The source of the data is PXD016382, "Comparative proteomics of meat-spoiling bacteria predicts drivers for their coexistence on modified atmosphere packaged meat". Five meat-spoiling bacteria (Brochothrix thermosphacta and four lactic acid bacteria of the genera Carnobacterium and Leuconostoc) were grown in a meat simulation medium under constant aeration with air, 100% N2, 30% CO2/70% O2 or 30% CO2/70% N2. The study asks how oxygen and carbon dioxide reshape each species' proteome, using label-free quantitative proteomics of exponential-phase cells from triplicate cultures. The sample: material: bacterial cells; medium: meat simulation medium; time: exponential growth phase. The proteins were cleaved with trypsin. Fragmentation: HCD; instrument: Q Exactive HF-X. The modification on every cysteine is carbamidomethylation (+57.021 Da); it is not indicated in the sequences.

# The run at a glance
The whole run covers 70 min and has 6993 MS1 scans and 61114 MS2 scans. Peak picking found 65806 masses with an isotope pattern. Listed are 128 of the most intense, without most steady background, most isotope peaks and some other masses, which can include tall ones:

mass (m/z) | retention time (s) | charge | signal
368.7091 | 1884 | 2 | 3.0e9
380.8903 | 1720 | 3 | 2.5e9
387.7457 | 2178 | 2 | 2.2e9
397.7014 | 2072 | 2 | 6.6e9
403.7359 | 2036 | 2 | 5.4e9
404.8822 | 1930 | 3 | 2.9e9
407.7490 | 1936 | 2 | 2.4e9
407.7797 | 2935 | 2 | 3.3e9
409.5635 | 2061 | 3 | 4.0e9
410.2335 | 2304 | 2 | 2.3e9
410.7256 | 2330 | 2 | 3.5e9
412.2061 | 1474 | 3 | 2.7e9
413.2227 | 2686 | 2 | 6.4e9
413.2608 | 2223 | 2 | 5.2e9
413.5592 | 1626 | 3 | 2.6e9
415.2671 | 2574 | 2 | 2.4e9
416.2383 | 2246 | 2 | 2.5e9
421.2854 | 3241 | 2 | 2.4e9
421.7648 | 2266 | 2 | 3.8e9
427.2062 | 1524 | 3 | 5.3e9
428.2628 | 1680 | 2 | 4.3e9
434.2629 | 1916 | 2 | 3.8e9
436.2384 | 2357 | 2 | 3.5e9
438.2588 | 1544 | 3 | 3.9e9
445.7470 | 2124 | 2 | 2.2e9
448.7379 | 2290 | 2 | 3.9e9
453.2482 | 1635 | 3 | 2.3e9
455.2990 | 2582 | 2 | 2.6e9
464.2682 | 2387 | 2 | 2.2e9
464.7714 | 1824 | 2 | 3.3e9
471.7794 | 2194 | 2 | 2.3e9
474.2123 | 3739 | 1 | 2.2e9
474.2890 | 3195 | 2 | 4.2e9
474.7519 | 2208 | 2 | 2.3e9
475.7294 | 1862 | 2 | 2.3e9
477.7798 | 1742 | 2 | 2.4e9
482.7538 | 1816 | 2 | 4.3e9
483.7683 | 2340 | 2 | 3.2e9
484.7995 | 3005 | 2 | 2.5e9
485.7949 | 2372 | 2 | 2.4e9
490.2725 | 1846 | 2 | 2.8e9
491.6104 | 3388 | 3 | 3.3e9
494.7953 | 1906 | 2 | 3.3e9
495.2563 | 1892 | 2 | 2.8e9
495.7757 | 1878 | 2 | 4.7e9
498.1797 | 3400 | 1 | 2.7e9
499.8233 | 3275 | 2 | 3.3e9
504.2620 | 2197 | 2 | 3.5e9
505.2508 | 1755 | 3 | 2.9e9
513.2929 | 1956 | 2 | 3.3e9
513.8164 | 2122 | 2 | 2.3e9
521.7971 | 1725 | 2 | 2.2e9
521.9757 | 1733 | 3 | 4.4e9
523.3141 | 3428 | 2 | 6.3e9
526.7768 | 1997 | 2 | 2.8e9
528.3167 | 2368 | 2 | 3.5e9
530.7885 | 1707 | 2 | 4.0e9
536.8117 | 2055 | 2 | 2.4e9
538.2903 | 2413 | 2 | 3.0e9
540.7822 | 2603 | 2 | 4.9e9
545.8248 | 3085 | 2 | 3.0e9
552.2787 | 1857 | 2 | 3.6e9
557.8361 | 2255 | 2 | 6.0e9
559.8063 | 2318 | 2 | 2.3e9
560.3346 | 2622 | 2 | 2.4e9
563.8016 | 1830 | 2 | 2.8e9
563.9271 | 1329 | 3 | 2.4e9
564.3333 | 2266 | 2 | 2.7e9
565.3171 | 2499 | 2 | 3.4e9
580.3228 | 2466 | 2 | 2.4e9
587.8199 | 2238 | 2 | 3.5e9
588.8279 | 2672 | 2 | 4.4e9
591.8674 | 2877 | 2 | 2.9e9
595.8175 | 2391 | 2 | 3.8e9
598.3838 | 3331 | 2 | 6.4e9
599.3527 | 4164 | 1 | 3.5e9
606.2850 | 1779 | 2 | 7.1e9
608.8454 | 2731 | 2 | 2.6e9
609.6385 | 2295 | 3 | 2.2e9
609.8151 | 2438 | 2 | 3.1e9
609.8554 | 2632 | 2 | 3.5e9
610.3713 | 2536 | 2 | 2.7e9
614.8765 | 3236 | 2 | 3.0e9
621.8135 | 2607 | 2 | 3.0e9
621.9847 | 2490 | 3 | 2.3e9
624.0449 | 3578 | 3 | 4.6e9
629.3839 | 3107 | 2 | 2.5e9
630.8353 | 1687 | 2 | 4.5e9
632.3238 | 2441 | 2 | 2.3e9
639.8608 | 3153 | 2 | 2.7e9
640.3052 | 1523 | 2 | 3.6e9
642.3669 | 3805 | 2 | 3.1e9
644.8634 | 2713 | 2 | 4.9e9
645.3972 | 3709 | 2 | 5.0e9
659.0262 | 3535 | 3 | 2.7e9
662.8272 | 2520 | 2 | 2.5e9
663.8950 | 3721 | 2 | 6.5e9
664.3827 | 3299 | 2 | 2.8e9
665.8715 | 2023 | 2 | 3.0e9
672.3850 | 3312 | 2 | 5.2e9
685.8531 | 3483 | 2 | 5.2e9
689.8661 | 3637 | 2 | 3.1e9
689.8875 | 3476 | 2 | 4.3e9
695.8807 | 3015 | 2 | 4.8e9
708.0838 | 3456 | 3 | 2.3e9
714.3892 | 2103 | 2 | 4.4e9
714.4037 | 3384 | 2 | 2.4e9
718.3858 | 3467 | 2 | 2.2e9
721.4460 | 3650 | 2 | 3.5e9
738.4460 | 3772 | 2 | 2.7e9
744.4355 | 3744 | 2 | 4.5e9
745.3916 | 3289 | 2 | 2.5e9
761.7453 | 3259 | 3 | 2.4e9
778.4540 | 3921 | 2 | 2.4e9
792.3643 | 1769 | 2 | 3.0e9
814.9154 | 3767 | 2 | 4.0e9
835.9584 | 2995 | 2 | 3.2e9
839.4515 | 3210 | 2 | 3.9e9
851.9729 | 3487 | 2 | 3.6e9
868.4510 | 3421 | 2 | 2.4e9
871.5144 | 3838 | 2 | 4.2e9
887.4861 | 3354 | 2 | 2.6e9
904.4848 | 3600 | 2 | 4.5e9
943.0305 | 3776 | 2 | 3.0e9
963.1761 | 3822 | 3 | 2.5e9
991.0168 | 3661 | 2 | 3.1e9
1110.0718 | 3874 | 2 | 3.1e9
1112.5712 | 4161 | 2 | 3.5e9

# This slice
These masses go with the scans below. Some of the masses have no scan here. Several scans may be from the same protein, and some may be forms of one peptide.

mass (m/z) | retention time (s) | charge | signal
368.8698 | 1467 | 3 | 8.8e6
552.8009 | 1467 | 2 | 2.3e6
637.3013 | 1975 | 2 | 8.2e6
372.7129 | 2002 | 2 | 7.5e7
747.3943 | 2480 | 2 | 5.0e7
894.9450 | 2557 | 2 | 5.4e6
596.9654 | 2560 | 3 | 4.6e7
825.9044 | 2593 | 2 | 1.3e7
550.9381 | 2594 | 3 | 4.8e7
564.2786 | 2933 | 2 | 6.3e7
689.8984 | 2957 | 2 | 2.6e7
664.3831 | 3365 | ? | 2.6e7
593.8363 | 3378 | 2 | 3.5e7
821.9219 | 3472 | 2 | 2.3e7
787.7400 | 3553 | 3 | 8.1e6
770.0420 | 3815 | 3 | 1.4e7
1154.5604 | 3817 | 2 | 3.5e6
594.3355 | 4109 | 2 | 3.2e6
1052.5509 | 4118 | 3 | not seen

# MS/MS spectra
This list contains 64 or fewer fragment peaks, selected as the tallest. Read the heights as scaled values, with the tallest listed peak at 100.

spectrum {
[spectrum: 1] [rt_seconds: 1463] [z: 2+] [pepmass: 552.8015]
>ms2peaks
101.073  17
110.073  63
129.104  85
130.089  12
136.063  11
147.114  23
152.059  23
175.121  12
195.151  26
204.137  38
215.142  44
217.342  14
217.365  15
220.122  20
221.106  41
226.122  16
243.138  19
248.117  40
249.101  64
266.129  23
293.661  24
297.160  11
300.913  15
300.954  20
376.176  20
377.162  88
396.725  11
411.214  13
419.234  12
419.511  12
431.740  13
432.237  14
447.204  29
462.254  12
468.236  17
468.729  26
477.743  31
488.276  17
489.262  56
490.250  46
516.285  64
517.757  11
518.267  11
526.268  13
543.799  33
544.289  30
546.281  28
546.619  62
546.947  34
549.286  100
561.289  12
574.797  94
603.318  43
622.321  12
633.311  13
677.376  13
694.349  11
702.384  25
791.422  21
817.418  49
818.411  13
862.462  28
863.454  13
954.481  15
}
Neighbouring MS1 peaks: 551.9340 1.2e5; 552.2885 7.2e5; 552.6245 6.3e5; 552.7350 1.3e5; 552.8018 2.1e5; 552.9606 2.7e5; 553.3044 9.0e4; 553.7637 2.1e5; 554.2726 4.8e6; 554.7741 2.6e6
Call: ELANKPNYR
How sure: confident, 99%
Other candidates: -
Peak identities:
175.121 → y1
215.142 → a2
243.138 → b2
431.740 → y7²⁺
488.276 → y8²⁺
543.799 → precursor-H2O²⁺
544.289 → precursor-NH3²⁺
549.286 → y4
677.376 → y5
791.422 → y6
862.462 → y7
Probable second peptide in the scan: QHQLPPHDVSPSQGK, 3+, precursor 552.29. Ions: y1 147.114, y2 204.137, b2 266.129, y5 516.285, y6 603.318, y7 702.384, y8 817.418

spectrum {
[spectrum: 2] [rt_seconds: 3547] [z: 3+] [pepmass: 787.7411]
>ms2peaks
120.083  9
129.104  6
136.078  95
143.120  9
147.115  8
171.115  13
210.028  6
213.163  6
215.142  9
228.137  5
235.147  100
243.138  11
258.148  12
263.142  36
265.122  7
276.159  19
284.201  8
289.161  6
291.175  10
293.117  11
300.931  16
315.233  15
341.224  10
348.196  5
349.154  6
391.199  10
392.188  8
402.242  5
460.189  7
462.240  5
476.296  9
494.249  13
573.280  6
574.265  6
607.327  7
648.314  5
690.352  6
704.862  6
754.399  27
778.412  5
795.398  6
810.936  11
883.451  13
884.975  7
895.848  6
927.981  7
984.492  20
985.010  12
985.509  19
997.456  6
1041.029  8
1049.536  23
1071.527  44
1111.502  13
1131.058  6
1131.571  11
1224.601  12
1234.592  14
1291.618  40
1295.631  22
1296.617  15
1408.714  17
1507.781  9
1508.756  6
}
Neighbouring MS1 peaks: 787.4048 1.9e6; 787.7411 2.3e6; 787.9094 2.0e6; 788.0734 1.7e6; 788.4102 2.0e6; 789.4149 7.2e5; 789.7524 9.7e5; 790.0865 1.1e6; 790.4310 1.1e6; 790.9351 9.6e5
Call: VYENSFLVIALNSDKEFDEK via the M+1 peak
How sure: confident, 99%
Other candidates: -
Peak identities:
120.083 → immonium F
129.104 → y1-H2O
136.078 → immonium Y
147.115 → y1
213.163 → int. LV
228.137 → int. LN
235.147 → a2
258.148 → y2-H2O
263.142 → b2
265.122 → int. YE-CO
276.159 → y2
284.201 → int. VIA
293.117 → int. YE
348.196 → int. SFL
349.154 → int. NSF
392.188 → b3
462.240 → int. NSFL
648.314 → y11²⁺
704.862 → y12²⁺
754.399 → y13²⁺
795.398 → y6
810.936 → y14²⁺
927.981 → y16²⁺
985.010 → y17²⁺
985.509 → b17²⁺
997.456 → y8
1041.029 → y18-NH3²⁺
1049.536 → y18²⁺
1111.502 → y9
1131.058 → y19²⁺
1224.601 → y10
1295.631 → y11
1408.714 → y12
1507.781 → y13

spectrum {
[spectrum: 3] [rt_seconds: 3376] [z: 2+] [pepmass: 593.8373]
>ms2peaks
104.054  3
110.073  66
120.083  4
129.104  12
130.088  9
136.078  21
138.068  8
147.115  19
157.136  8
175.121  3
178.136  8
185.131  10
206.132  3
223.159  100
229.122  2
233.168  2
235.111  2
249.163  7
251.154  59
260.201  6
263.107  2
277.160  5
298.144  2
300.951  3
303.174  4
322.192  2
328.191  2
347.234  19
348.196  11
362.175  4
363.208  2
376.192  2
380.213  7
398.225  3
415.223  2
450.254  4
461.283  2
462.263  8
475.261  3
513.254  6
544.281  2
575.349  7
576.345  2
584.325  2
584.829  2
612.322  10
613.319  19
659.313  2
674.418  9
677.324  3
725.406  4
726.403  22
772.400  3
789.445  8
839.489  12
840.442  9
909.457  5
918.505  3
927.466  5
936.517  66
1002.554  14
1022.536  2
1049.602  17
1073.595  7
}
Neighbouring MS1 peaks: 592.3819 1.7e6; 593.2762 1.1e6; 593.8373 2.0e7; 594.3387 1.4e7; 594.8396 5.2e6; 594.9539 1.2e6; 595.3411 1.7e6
Call: HIFDVLDSLK
How sure: confident, 99%
Other candidates: -
Peak identities:
110.073 → immonium H
120.083 → immonium F
129.104 → y1-H2O
130.088 → y1-NH3
147.115 → y1
223.159 → a2
229.122 → int. LD
235.111 → int. FD-CO
251.154 → b2
260.201 → y2
263.107 → int. FD
328.191 → int. DVL
347.234 → y3
362.175 → int. FDV
363.208 → b6²⁺
376.192 → int. IFD
380.213 → b3-H2O
398.225 → b3
415.223 → int. VLDS
462.263 → y4
475.261 → int. IFDV
513.254 → b4
575.349 → y5
584.325 → a5
584.829 → precursor-H2O²⁺
612.322 → b5
674.418 → y6
725.406 → b6
789.445 → y7
840.442 → b7
909.457 → b8-H2O
918.505 → y8-H2O
927.466 → b8
936.517 → y8
1022.536 → b9-H2O
1049.602 → y9
Probable second peptide in the scan: IAYLLYQFR, 2+, precursor 593.84. Ions: y1 175.121, b2 185.131, y2 322.192, b3 348.196, y3 450.254, b4 461.283, y4 613.319, y5 726.403, y6 839.489, y7 1002.554, y8 1073.595

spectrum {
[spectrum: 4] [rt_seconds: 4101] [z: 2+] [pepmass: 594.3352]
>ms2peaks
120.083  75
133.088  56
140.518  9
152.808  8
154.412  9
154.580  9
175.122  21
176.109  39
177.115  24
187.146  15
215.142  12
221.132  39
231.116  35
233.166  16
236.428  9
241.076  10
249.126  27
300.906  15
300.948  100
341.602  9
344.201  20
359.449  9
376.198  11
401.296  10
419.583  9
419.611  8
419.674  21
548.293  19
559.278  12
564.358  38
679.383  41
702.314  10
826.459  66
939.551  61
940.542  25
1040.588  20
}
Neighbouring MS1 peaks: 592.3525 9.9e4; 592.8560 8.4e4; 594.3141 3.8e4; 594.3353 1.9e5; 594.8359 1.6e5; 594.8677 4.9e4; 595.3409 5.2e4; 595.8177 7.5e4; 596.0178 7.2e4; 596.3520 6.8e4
Call: FTLFDYLLR
How sure: confident, 99%
Other candidates: -
Peak identities:
120.083 → immonium F
175.122 → y1
187.146 → int. TL-CO
215.142 → int. TL
221.132 → a2
231.116 → b2-H2O
249.126 → b2
344.201 → b3-H2O
401.296 → y3
564.358 → y4
679.383 → y5
826.459 → y6
939.551 → y7
1040.588 → y8

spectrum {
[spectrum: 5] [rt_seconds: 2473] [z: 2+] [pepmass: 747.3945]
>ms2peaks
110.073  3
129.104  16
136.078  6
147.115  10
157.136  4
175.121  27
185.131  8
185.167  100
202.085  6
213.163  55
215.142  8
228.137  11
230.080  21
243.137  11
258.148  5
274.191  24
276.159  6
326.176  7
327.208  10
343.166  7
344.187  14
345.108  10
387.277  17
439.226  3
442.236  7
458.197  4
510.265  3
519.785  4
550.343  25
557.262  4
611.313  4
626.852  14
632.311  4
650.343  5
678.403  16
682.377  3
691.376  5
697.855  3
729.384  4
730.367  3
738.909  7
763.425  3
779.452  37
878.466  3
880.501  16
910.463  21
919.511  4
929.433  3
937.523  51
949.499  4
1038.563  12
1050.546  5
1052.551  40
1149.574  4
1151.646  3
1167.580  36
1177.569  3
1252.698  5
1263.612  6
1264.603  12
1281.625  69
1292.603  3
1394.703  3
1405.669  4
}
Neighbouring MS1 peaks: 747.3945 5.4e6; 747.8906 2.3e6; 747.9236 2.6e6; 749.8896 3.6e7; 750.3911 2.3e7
Call: VLNDDGTTQYIVR
How sure: confident, 99%
Other candidates: -
Peak identities:
136.078 → immonium Y
175.121 → y1
185.167 → a2
202.085 → int. ND-CO
213.163 → b2
228.137 → int. LN
230.080 → int. ND
274.191 → y2
327.208 → b3
343.166 → int. LND
345.108 → int. NDD
387.277 → y3
442.236 → b4
458.197 → int. LNDD
550.343 → y4
557.262 → b5
632.311 → y11-H2O²⁺
678.403 → y5
697.855 → y12²⁺
779.452 → y6
880.501 → y7
919.511 → y8-H2O
937.523 → y8
1052.551 → y9
1149.574 → y10-H2O
1167.580 → y10
1263.612 → y11-H2O
1264.603 → y11-NH3
1281.625 → y11
1394.703 → y12
Probable second peptide in the scan: IETLKGEITAYEK, 2+, precursor 747.92. Ions: y1 147.115, b2 243.137, y2 276.159, b3 344.187, y3 439.226, y4 510.265, y5 611.313, y8 910.463, y9 1038.563, y10 1151.646, y11 1252.698

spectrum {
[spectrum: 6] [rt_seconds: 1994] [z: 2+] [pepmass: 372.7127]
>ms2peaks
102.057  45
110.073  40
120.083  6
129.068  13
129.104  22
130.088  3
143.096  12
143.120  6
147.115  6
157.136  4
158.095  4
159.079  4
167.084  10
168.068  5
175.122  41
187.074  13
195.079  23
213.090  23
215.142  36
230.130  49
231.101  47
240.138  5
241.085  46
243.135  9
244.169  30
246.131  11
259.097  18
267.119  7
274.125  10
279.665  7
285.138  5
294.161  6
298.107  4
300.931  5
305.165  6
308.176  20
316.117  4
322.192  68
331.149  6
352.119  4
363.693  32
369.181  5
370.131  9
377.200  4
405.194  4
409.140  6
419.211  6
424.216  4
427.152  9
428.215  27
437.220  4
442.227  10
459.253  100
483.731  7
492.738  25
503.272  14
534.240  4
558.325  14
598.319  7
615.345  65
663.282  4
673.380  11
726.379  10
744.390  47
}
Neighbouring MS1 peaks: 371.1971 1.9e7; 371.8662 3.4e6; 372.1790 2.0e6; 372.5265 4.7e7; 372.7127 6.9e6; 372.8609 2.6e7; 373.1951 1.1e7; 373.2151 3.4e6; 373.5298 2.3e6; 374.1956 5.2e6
Call: AGICVPK
How sure: probable, 90%
Other candidates: -
Peak identities:
129.068 → b2
129.104 → y1-H2O
130.088 → y1-NH3
147.115 → y1
244.169 → y2
503.272 → y4
673.380 → y6
Probable second peptide in the scan: IEEEGVHFR, 3+, precursor 372.53. Ions: y1 175.122, b2 243.135, y2 322.192, y3 459.253, y4 558.325, y5 615.345, y6 744.390

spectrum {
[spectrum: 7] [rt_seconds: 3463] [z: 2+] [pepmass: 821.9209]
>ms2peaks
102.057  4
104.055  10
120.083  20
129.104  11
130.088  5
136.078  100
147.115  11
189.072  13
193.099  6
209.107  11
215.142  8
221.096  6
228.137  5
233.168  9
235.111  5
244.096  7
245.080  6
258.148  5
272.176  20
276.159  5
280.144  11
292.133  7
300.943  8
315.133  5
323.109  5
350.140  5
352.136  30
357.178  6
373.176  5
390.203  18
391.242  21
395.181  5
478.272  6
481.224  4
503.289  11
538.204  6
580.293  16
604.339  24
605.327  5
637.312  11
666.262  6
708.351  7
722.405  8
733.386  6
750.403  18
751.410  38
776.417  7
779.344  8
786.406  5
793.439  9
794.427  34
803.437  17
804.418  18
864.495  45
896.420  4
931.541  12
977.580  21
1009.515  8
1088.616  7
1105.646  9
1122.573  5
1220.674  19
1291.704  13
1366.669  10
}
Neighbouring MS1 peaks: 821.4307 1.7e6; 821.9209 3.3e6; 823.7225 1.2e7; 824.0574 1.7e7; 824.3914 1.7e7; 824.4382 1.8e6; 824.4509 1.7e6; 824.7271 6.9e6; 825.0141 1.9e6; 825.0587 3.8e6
Call: MGYADQIIFTLNEK
How sure: confident, 99%
Other candidates: -
Peak identities:
102.057 → immonium E
104.055 → immonium M
120.083 → immonium F
129.104 → y1-H2O
130.088 → y1-NH3
136.078 → immonium Y
147.115 → y1
189.072 → b2
193.099 → int. GY-CO
215.142 → int. TL
221.096 → int. GY
228.137 → int. LN
235.111 → int. YA
244.096 → int. DQ
258.148 → y2-H2O
276.159 → y2
292.133 → int. GYA
315.133 → int. ADQ
350.140 → int. YAD
352.136 → b3
373.176 → y3-NH3
390.203 → y3
503.289 → y4
538.204 → b5
604.339 → y5
666.262 → b6
751.410 → y6
779.344 → b7
864.495 → y7
977.580 → y8
1088.616 → y9-NH3
1105.646 → y9
1220.674 → y10
1291.704 → y11

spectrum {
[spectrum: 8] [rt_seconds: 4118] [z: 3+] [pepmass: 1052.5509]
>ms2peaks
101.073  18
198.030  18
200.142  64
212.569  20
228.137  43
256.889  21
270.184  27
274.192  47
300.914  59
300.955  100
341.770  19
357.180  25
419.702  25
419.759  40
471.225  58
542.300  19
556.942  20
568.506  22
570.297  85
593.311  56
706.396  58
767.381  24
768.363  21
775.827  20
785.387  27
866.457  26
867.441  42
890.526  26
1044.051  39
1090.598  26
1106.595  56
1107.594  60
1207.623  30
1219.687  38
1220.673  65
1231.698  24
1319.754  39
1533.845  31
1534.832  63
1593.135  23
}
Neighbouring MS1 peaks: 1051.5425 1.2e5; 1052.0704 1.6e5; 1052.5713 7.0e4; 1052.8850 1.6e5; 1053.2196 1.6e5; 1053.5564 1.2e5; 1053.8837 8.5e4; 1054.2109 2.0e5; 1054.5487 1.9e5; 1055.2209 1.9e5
Call: unknown

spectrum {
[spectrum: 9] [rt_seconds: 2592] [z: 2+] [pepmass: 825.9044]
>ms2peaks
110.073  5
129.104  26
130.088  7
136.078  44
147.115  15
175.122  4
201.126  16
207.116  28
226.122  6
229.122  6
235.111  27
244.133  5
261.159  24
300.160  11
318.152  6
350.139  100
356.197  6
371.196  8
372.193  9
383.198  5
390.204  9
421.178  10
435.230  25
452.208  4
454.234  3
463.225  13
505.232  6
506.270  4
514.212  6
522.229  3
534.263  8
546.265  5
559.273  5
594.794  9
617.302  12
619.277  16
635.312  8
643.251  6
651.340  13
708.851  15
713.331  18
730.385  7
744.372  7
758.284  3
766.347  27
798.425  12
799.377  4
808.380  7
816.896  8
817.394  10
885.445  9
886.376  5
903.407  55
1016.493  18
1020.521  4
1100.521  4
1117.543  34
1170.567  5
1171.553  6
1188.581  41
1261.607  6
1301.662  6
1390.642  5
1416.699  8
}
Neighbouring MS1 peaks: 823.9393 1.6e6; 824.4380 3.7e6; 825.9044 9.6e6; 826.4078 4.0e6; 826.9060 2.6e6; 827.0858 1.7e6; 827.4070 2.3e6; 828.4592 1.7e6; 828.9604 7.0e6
Call: YADIATIHFNDENK
How sure: confident, 99%
Other candidates: -
Peak identities:
110.073 → immonium H
129.104 → y1-H2O
130.088 → y1-NH3
136.078 → immonium Y
147.115 → y1
201.126 → int. DI-CO
207.116 → a2
229.122 → int. DI
235.111 → b2
244.133 → y2-NH3
261.159 → y2
300.160 → int. ADI
350.139 → b3
371.196 → int. ADIA
372.193 → y3-H2O
390.204 → y3
435.230 → a4
452.208 → y7²⁺
463.225 → b4
505.232 → y4
506.270 → a5
514.212 → int. HFND
534.263 → b5
559.273 → y9²⁺
594.794 → y10²⁺
617.302 → b6-H2O
619.277 → y5
635.312 → b6
651.340 → y11²⁺
708.851 → y12²⁺
730.385 → b7-H2O
744.372 → y13²⁺
766.347 → y6
816.896 → precursor-H2O²⁺
817.394 → precursor-NH3²⁺
886.376 → y7-NH3
903.407 → y7
1016.493 → y8
1100.521 → y9-NH3
1117.543 → y9
1170.567 → y10-H2O
1171.553 → y10-NH3
1188.581 → y10
1261.607 → b11
1301.662 → y11
1390.642 → b12
1416.699 → y12

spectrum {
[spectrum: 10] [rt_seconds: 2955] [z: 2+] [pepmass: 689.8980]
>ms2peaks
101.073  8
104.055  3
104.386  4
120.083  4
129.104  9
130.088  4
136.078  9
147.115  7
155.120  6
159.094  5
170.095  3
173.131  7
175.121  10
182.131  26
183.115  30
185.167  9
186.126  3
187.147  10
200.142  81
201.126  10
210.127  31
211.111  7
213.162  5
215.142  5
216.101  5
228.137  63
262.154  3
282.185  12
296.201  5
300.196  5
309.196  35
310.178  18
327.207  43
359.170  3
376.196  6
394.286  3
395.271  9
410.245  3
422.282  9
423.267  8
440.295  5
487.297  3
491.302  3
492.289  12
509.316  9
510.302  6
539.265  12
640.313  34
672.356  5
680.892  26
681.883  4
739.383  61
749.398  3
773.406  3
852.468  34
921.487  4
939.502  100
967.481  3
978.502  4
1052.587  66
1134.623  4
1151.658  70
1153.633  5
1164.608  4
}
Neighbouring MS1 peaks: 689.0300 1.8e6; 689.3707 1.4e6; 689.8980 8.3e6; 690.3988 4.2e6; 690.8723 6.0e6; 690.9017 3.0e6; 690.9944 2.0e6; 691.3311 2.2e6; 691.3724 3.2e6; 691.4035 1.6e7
Call: QVVISIVTYNSR
How sure: confident, 99%
Other candidates: -
Peak identities:
101.073 → a1
136.078 → immonium Y
173.131 → int. IS-CO
175.121 → y1
183.115 → int. IS-H2O
185.167 → int. VI-CO
200.142 → a2
201.126 → int. IS
210.127 → b2-H2O
211.111 → b2-NH3
213.162 → int. VI
228.137 → b2
262.154 → y2
282.185 → int. VIS-H2O
300.196 → int. VIS
309.196 → b3-H2O
310.178 → b3-NH3
327.207 → b3
359.170 → y3-NH3
376.196 → y3
422.282 → b4-H2O
423.267 → b4-NH3
440.295 → b4
509.316 → b5-H2O
510.302 → b5-NH3
539.265 → y4
640.313 → y5
680.892 → precursor-H2O²⁺
739.383 → y6
852.468 → y7
921.487 → y8-H2O
939.502 → y8
1052.587 → y9
1134.623 → y10-NH3
1151.658 → y10

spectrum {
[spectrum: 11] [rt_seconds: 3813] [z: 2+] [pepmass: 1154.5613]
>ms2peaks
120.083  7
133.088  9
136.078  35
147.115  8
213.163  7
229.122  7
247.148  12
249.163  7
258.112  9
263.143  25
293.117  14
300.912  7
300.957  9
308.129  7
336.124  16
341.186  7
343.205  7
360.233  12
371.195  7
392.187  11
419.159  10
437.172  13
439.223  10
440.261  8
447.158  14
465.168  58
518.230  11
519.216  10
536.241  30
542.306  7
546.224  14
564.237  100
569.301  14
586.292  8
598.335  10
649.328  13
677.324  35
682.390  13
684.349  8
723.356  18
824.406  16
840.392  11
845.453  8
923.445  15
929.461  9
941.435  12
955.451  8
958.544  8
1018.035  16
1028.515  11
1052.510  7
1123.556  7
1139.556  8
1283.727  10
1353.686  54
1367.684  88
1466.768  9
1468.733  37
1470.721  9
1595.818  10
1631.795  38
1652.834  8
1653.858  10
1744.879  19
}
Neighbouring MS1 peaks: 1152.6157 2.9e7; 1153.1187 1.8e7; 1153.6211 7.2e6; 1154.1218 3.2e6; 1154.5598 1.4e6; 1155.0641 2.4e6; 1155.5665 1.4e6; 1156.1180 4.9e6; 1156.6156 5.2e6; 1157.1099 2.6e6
Call: N[Deamidated]GYEVIYTPFAEVTHFYEK
How sure: confident, 98%
Other candidates: -
Peak identities:
120.083 → immonium F
136.078 → immonium Y
147.115 → y1
213.163 → int. VI
229.122 → int. EV
293.117 → int. YE
308.129 → a3
336.124 → b3
392.187 → int. YEV
437.172 → a4
439.223 → y3
447.158 → b4-H2O
465.168 → b4
536.241 → a5
546.224 → b5-H2O
564.237 → b5
586.292 → y4
649.328 → a6
677.324 → b6
684.349 → y11²⁺
723.356 → y5
824.406 → y6
840.392 → b7
941.435 → b8
1052.510 → y8
1123.556 → y9
1367.684 → y11
1468.733 → y12
1631.795 → y13
1744.879 → y14

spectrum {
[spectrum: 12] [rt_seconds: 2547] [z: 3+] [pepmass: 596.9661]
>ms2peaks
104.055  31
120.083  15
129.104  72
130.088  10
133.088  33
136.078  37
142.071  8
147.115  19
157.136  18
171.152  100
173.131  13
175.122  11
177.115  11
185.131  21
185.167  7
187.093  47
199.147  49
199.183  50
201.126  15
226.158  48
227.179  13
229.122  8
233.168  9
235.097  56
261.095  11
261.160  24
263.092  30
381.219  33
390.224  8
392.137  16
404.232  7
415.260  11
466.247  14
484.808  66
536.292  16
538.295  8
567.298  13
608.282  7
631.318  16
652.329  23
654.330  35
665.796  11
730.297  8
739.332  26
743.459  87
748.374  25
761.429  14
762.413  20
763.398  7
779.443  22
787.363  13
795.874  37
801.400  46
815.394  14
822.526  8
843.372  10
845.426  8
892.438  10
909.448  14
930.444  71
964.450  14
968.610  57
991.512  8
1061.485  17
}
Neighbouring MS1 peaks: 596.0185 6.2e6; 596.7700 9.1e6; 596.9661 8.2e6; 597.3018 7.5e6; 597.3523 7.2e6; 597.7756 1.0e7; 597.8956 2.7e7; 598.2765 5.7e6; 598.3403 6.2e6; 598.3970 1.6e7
Call: VVIFDNHSEPDFQNK
How sure: confident, 99%
Other candidates: -
Peak identities:
120.083 → immonium F
129.104 → y1-H2O
130.088 → y1-NH3
147.115 → y1
171.152 → a2
199.147 → b2
261.160 → y2
536.292 → y4
608.282 → y10²⁺
665.796 → y11²⁺
739.332 → y12²⁺
748.374 → y6
787.363 → y13-NH3²⁺
795.874 → y13²⁺
964.450 → y8
Probable second peptide in the scan: MMEFSYQTR, 2+, precursor 596.77. Ions: y1 175.122, b2 263.092, b3 392.137, y3 404.232, y4 567.298, y5 654.330, y6 801.400, y7 930.444, y8 1061.485

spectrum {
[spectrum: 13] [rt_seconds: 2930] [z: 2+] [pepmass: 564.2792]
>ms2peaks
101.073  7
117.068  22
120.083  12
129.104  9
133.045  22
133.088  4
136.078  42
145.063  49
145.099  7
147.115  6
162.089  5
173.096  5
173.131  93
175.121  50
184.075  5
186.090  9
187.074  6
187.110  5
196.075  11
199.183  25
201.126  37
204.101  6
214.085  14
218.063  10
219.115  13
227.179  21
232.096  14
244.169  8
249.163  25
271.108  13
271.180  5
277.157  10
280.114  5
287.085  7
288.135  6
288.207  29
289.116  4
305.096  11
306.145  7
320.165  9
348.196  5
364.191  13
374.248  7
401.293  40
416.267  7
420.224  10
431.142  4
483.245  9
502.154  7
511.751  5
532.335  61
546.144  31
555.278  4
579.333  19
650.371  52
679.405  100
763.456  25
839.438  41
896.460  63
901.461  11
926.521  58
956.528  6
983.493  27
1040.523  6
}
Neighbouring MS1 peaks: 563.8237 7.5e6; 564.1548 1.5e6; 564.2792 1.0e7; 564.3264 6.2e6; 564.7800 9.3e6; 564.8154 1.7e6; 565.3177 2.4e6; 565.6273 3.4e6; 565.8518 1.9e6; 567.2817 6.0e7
Call: SGSGCFMLIR
How sure: confident, 99%
Other candidates: -
Peak identities:
117.068 → a2
120.083 → immonium F
133.045 → immonium C(cam)
145.063 → b2
175.121 → y1
199.183 → int. LI-CO
204.101 → a3
214.085 → b3-H2O
218.063 → int. GC
227.179 → int. LI
232.096 → b3
271.108 → b4-H2O
271.180 → y2-NH3
287.085 → int. SGC-H2O
288.207 → y2
289.116 → b4
305.096 → int. SGC
401.293 → y3
420.224 → y6²⁺
431.142 → b5-H2O
483.245 → y8-H2O²⁺
511.751 → y9-H2O²⁺
532.335 → y4
555.278 → precursor-H2O²⁺
679.405 → y5
839.438 → y6
896.460 → y7
983.493 → y8
1040.523 → y9

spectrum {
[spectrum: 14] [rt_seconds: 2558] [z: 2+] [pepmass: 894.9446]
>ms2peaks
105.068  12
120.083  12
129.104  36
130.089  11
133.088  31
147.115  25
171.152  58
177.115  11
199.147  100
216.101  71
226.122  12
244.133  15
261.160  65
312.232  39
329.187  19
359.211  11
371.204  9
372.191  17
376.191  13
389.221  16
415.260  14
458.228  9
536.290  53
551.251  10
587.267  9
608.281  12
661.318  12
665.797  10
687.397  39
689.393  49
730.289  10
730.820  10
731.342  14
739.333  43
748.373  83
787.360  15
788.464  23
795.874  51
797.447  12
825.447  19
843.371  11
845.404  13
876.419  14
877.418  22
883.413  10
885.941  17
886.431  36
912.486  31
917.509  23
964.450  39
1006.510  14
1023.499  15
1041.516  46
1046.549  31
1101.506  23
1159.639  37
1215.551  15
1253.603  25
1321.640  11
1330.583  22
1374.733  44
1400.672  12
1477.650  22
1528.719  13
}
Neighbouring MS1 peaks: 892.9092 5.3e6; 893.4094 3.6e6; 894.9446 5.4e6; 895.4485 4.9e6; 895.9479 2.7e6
Same neutral mass as scan 12, in a different charge state and at about the same time. The peaks in common include scan 12's y2, y4, y6, y8, y10²⁺, y11²⁺, y12²⁺ and y13²⁺.
Call: VVIFDNHSEPDFQNK
How sure: confident, 99%
Other candidates: -
Peak identities:
120.083 → immonium F
129.104 → y1-H2O
130.089 → y1-NH3
147.115 → y1
171.152 → a2
199.147 → b2
244.133 → y2-NH3
261.160 → y2
312.232 → b3
372.191 → y3-NH3
376.191 → int. IFD
389.221 → y3
536.290 → y4
608.281 → y10²⁺
665.797 → y11²⁺
730.820 → y12-NH3²⁺
731.342 → y6-NH3
739.333 → y12²⁺
748.373 → y6
787.360 → y13-NH3²⁺
795.874 → y13²⁺
845.404 → y14²⁺
877.418 → y7
885.941 → precursor-H2O²⁺
886.431 → precursor-NH3²⁺
964.450 → y8
1023.499 → b9-H2O
1041.516 → b9
1101.506 → y9
1215.551 → y10
1253.603 → b11
1330.583 → y11
1400.672 → b12
1477.650 → y12
1528.719 → b13

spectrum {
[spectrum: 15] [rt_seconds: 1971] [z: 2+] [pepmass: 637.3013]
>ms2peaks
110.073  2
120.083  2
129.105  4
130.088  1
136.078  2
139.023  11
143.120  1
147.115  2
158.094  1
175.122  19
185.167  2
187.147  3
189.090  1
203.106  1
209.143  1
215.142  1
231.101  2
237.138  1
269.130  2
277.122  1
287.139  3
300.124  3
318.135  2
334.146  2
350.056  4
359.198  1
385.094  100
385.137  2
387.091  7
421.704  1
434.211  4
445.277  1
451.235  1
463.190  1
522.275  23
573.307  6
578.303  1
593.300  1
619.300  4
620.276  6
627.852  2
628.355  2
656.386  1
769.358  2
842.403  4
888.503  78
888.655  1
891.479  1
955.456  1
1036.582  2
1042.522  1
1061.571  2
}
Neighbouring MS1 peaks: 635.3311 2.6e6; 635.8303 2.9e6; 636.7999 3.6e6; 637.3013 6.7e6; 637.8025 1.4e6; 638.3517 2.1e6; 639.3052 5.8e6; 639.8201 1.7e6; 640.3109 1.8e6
Call: unassigned

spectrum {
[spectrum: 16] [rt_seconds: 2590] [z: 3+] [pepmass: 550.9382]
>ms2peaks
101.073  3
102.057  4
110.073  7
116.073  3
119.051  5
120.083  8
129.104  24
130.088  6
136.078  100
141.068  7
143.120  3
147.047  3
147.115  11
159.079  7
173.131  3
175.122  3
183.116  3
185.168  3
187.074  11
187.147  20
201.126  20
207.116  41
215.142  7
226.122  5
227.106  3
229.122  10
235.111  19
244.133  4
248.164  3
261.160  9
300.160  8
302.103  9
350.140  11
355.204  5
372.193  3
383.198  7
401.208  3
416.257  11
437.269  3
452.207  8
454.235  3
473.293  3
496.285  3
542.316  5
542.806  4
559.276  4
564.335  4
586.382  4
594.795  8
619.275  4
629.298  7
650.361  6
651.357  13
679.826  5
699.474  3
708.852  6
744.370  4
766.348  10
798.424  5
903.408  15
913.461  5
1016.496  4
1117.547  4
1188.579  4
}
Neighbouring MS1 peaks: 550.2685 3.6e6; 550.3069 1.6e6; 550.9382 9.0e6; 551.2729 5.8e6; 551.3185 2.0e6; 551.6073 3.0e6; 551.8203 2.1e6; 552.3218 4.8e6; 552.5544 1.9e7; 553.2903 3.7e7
Same neutral mass as scan 9, in a different charge state and at about the same time. Shared peaks include scan 9's y7²⁺, y8, y9, y9²⁺, y10, y10²⁺, y12²⁺ and y13²⁺.
Call: YADIATIHFNDENK
How sure: confident, 99%
Other candidates: -
Peak identities:
102.057 → immonium E
110.073 → immonium H
120.083 → immonium F
129.104 → y1-H2O
130.088 → y1-NH3
136.078 → immonium Y
147.115 → y1
159.079 → int. AD-CO
187.074 → int. AD
187.147 → int. TI-CO
201.126 → int. DI-CO
207.116 → a2
215.142 → int. TI
229.122 → int. DI
235.111 → b2
244.133 → y2-NH3
261.160 → y2
300.160 → int. ADI
350.140 → b3
372.193 → y3-H2O
401.208 → int. DIAT
452.207 → y7²⁺
559.276 → y9²⁺
594.795 → y10²⁺
619.275 → y5
708.852 → y12²⁺
744.370 → y13²⁺
766.348 → y6
903.408 → y7
1016.496 → y8
1117.547 → y9
1188.579 → y10

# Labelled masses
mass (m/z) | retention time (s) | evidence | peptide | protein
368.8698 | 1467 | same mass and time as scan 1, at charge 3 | ELANKPNYR | Glycosyl transferase family 2 (A0A2R7ZX93)
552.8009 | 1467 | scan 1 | ELANKPNYR | Glycosyl transferase family 2 (A0A2R7ZX93)
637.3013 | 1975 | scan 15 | unknown | -
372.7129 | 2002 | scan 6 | AGICVPK | Glycosyl transferase family 2 (A0A2R7ZX93)
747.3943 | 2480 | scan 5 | VLNDDGTTQYIVR | Glycosyl transferase family 2 (A0A2R7ZX93)
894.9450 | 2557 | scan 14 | VVIFDNHSEPDFQNK | Glycosyl transferase family 2 (A0A2R7ZX93)
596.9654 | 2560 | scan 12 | VVIFDNHSEPDFQNK | Glycosyl transferase family 2 (A0A2R7ZX93)
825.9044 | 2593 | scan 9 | YADIATIHFNDENK | Glycosyl transferase family 2 (A0A2R7ZX93)
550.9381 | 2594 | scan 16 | YADIATIHFNDENK | Glycosyl transferase family 2 (A0A2R7ZX93)
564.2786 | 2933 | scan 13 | SGSGCFMLIR | Glycosyl transferase family 2 (A0A2R7ZX93)
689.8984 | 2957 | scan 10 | QVVISIVTYNSR | a variant or close relative of Glycosyl transferase family 2 (A0A2R7ZX93)
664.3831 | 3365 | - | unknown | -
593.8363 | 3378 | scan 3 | HIFDVLDSLK | Glycosyl transferase family 2 (A0A2R7ZX93)
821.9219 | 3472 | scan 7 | MGYADQIIFTLNEK | DUF2187 domain-containing protein (A0AAW8R8Z2)
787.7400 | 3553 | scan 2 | VYENSFLVIALNSDKEFDEK via the M+1 peak | DUF2187 domain-containing protein (A0AAW8R8Z2)
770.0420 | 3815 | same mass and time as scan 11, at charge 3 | N[Deamidated]GYEVIYTPFAEVTHFYEK | Glycosyl transferase family 2 (A0A2R7ZX93)
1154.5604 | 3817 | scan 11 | N[Deamidated]GYEVIYTPFAEVTHFYEK | Glycosyl transferase family 2 (A0A2R7ZX93)
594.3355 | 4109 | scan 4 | FTLFDYLLR | Glycosyl transferase family 2 (A0A2R7ZX93)
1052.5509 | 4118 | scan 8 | unknown | -

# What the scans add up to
- Scans 1, 3, 4, 5, 6, 9, 10, 11, 12, 13, 14 and 16: 10 peptides of Glycosyl transferase family 2 (CKN69_00200, A0A2R7ZX93) or of its close relatives.
- Scans 2 and 7: 2 peptides of DUF2187 domain-containing protein (MX635_02940, A0AAW8R8Z2). These scans cover residues 1-14 and 23-42 of its 61 residues.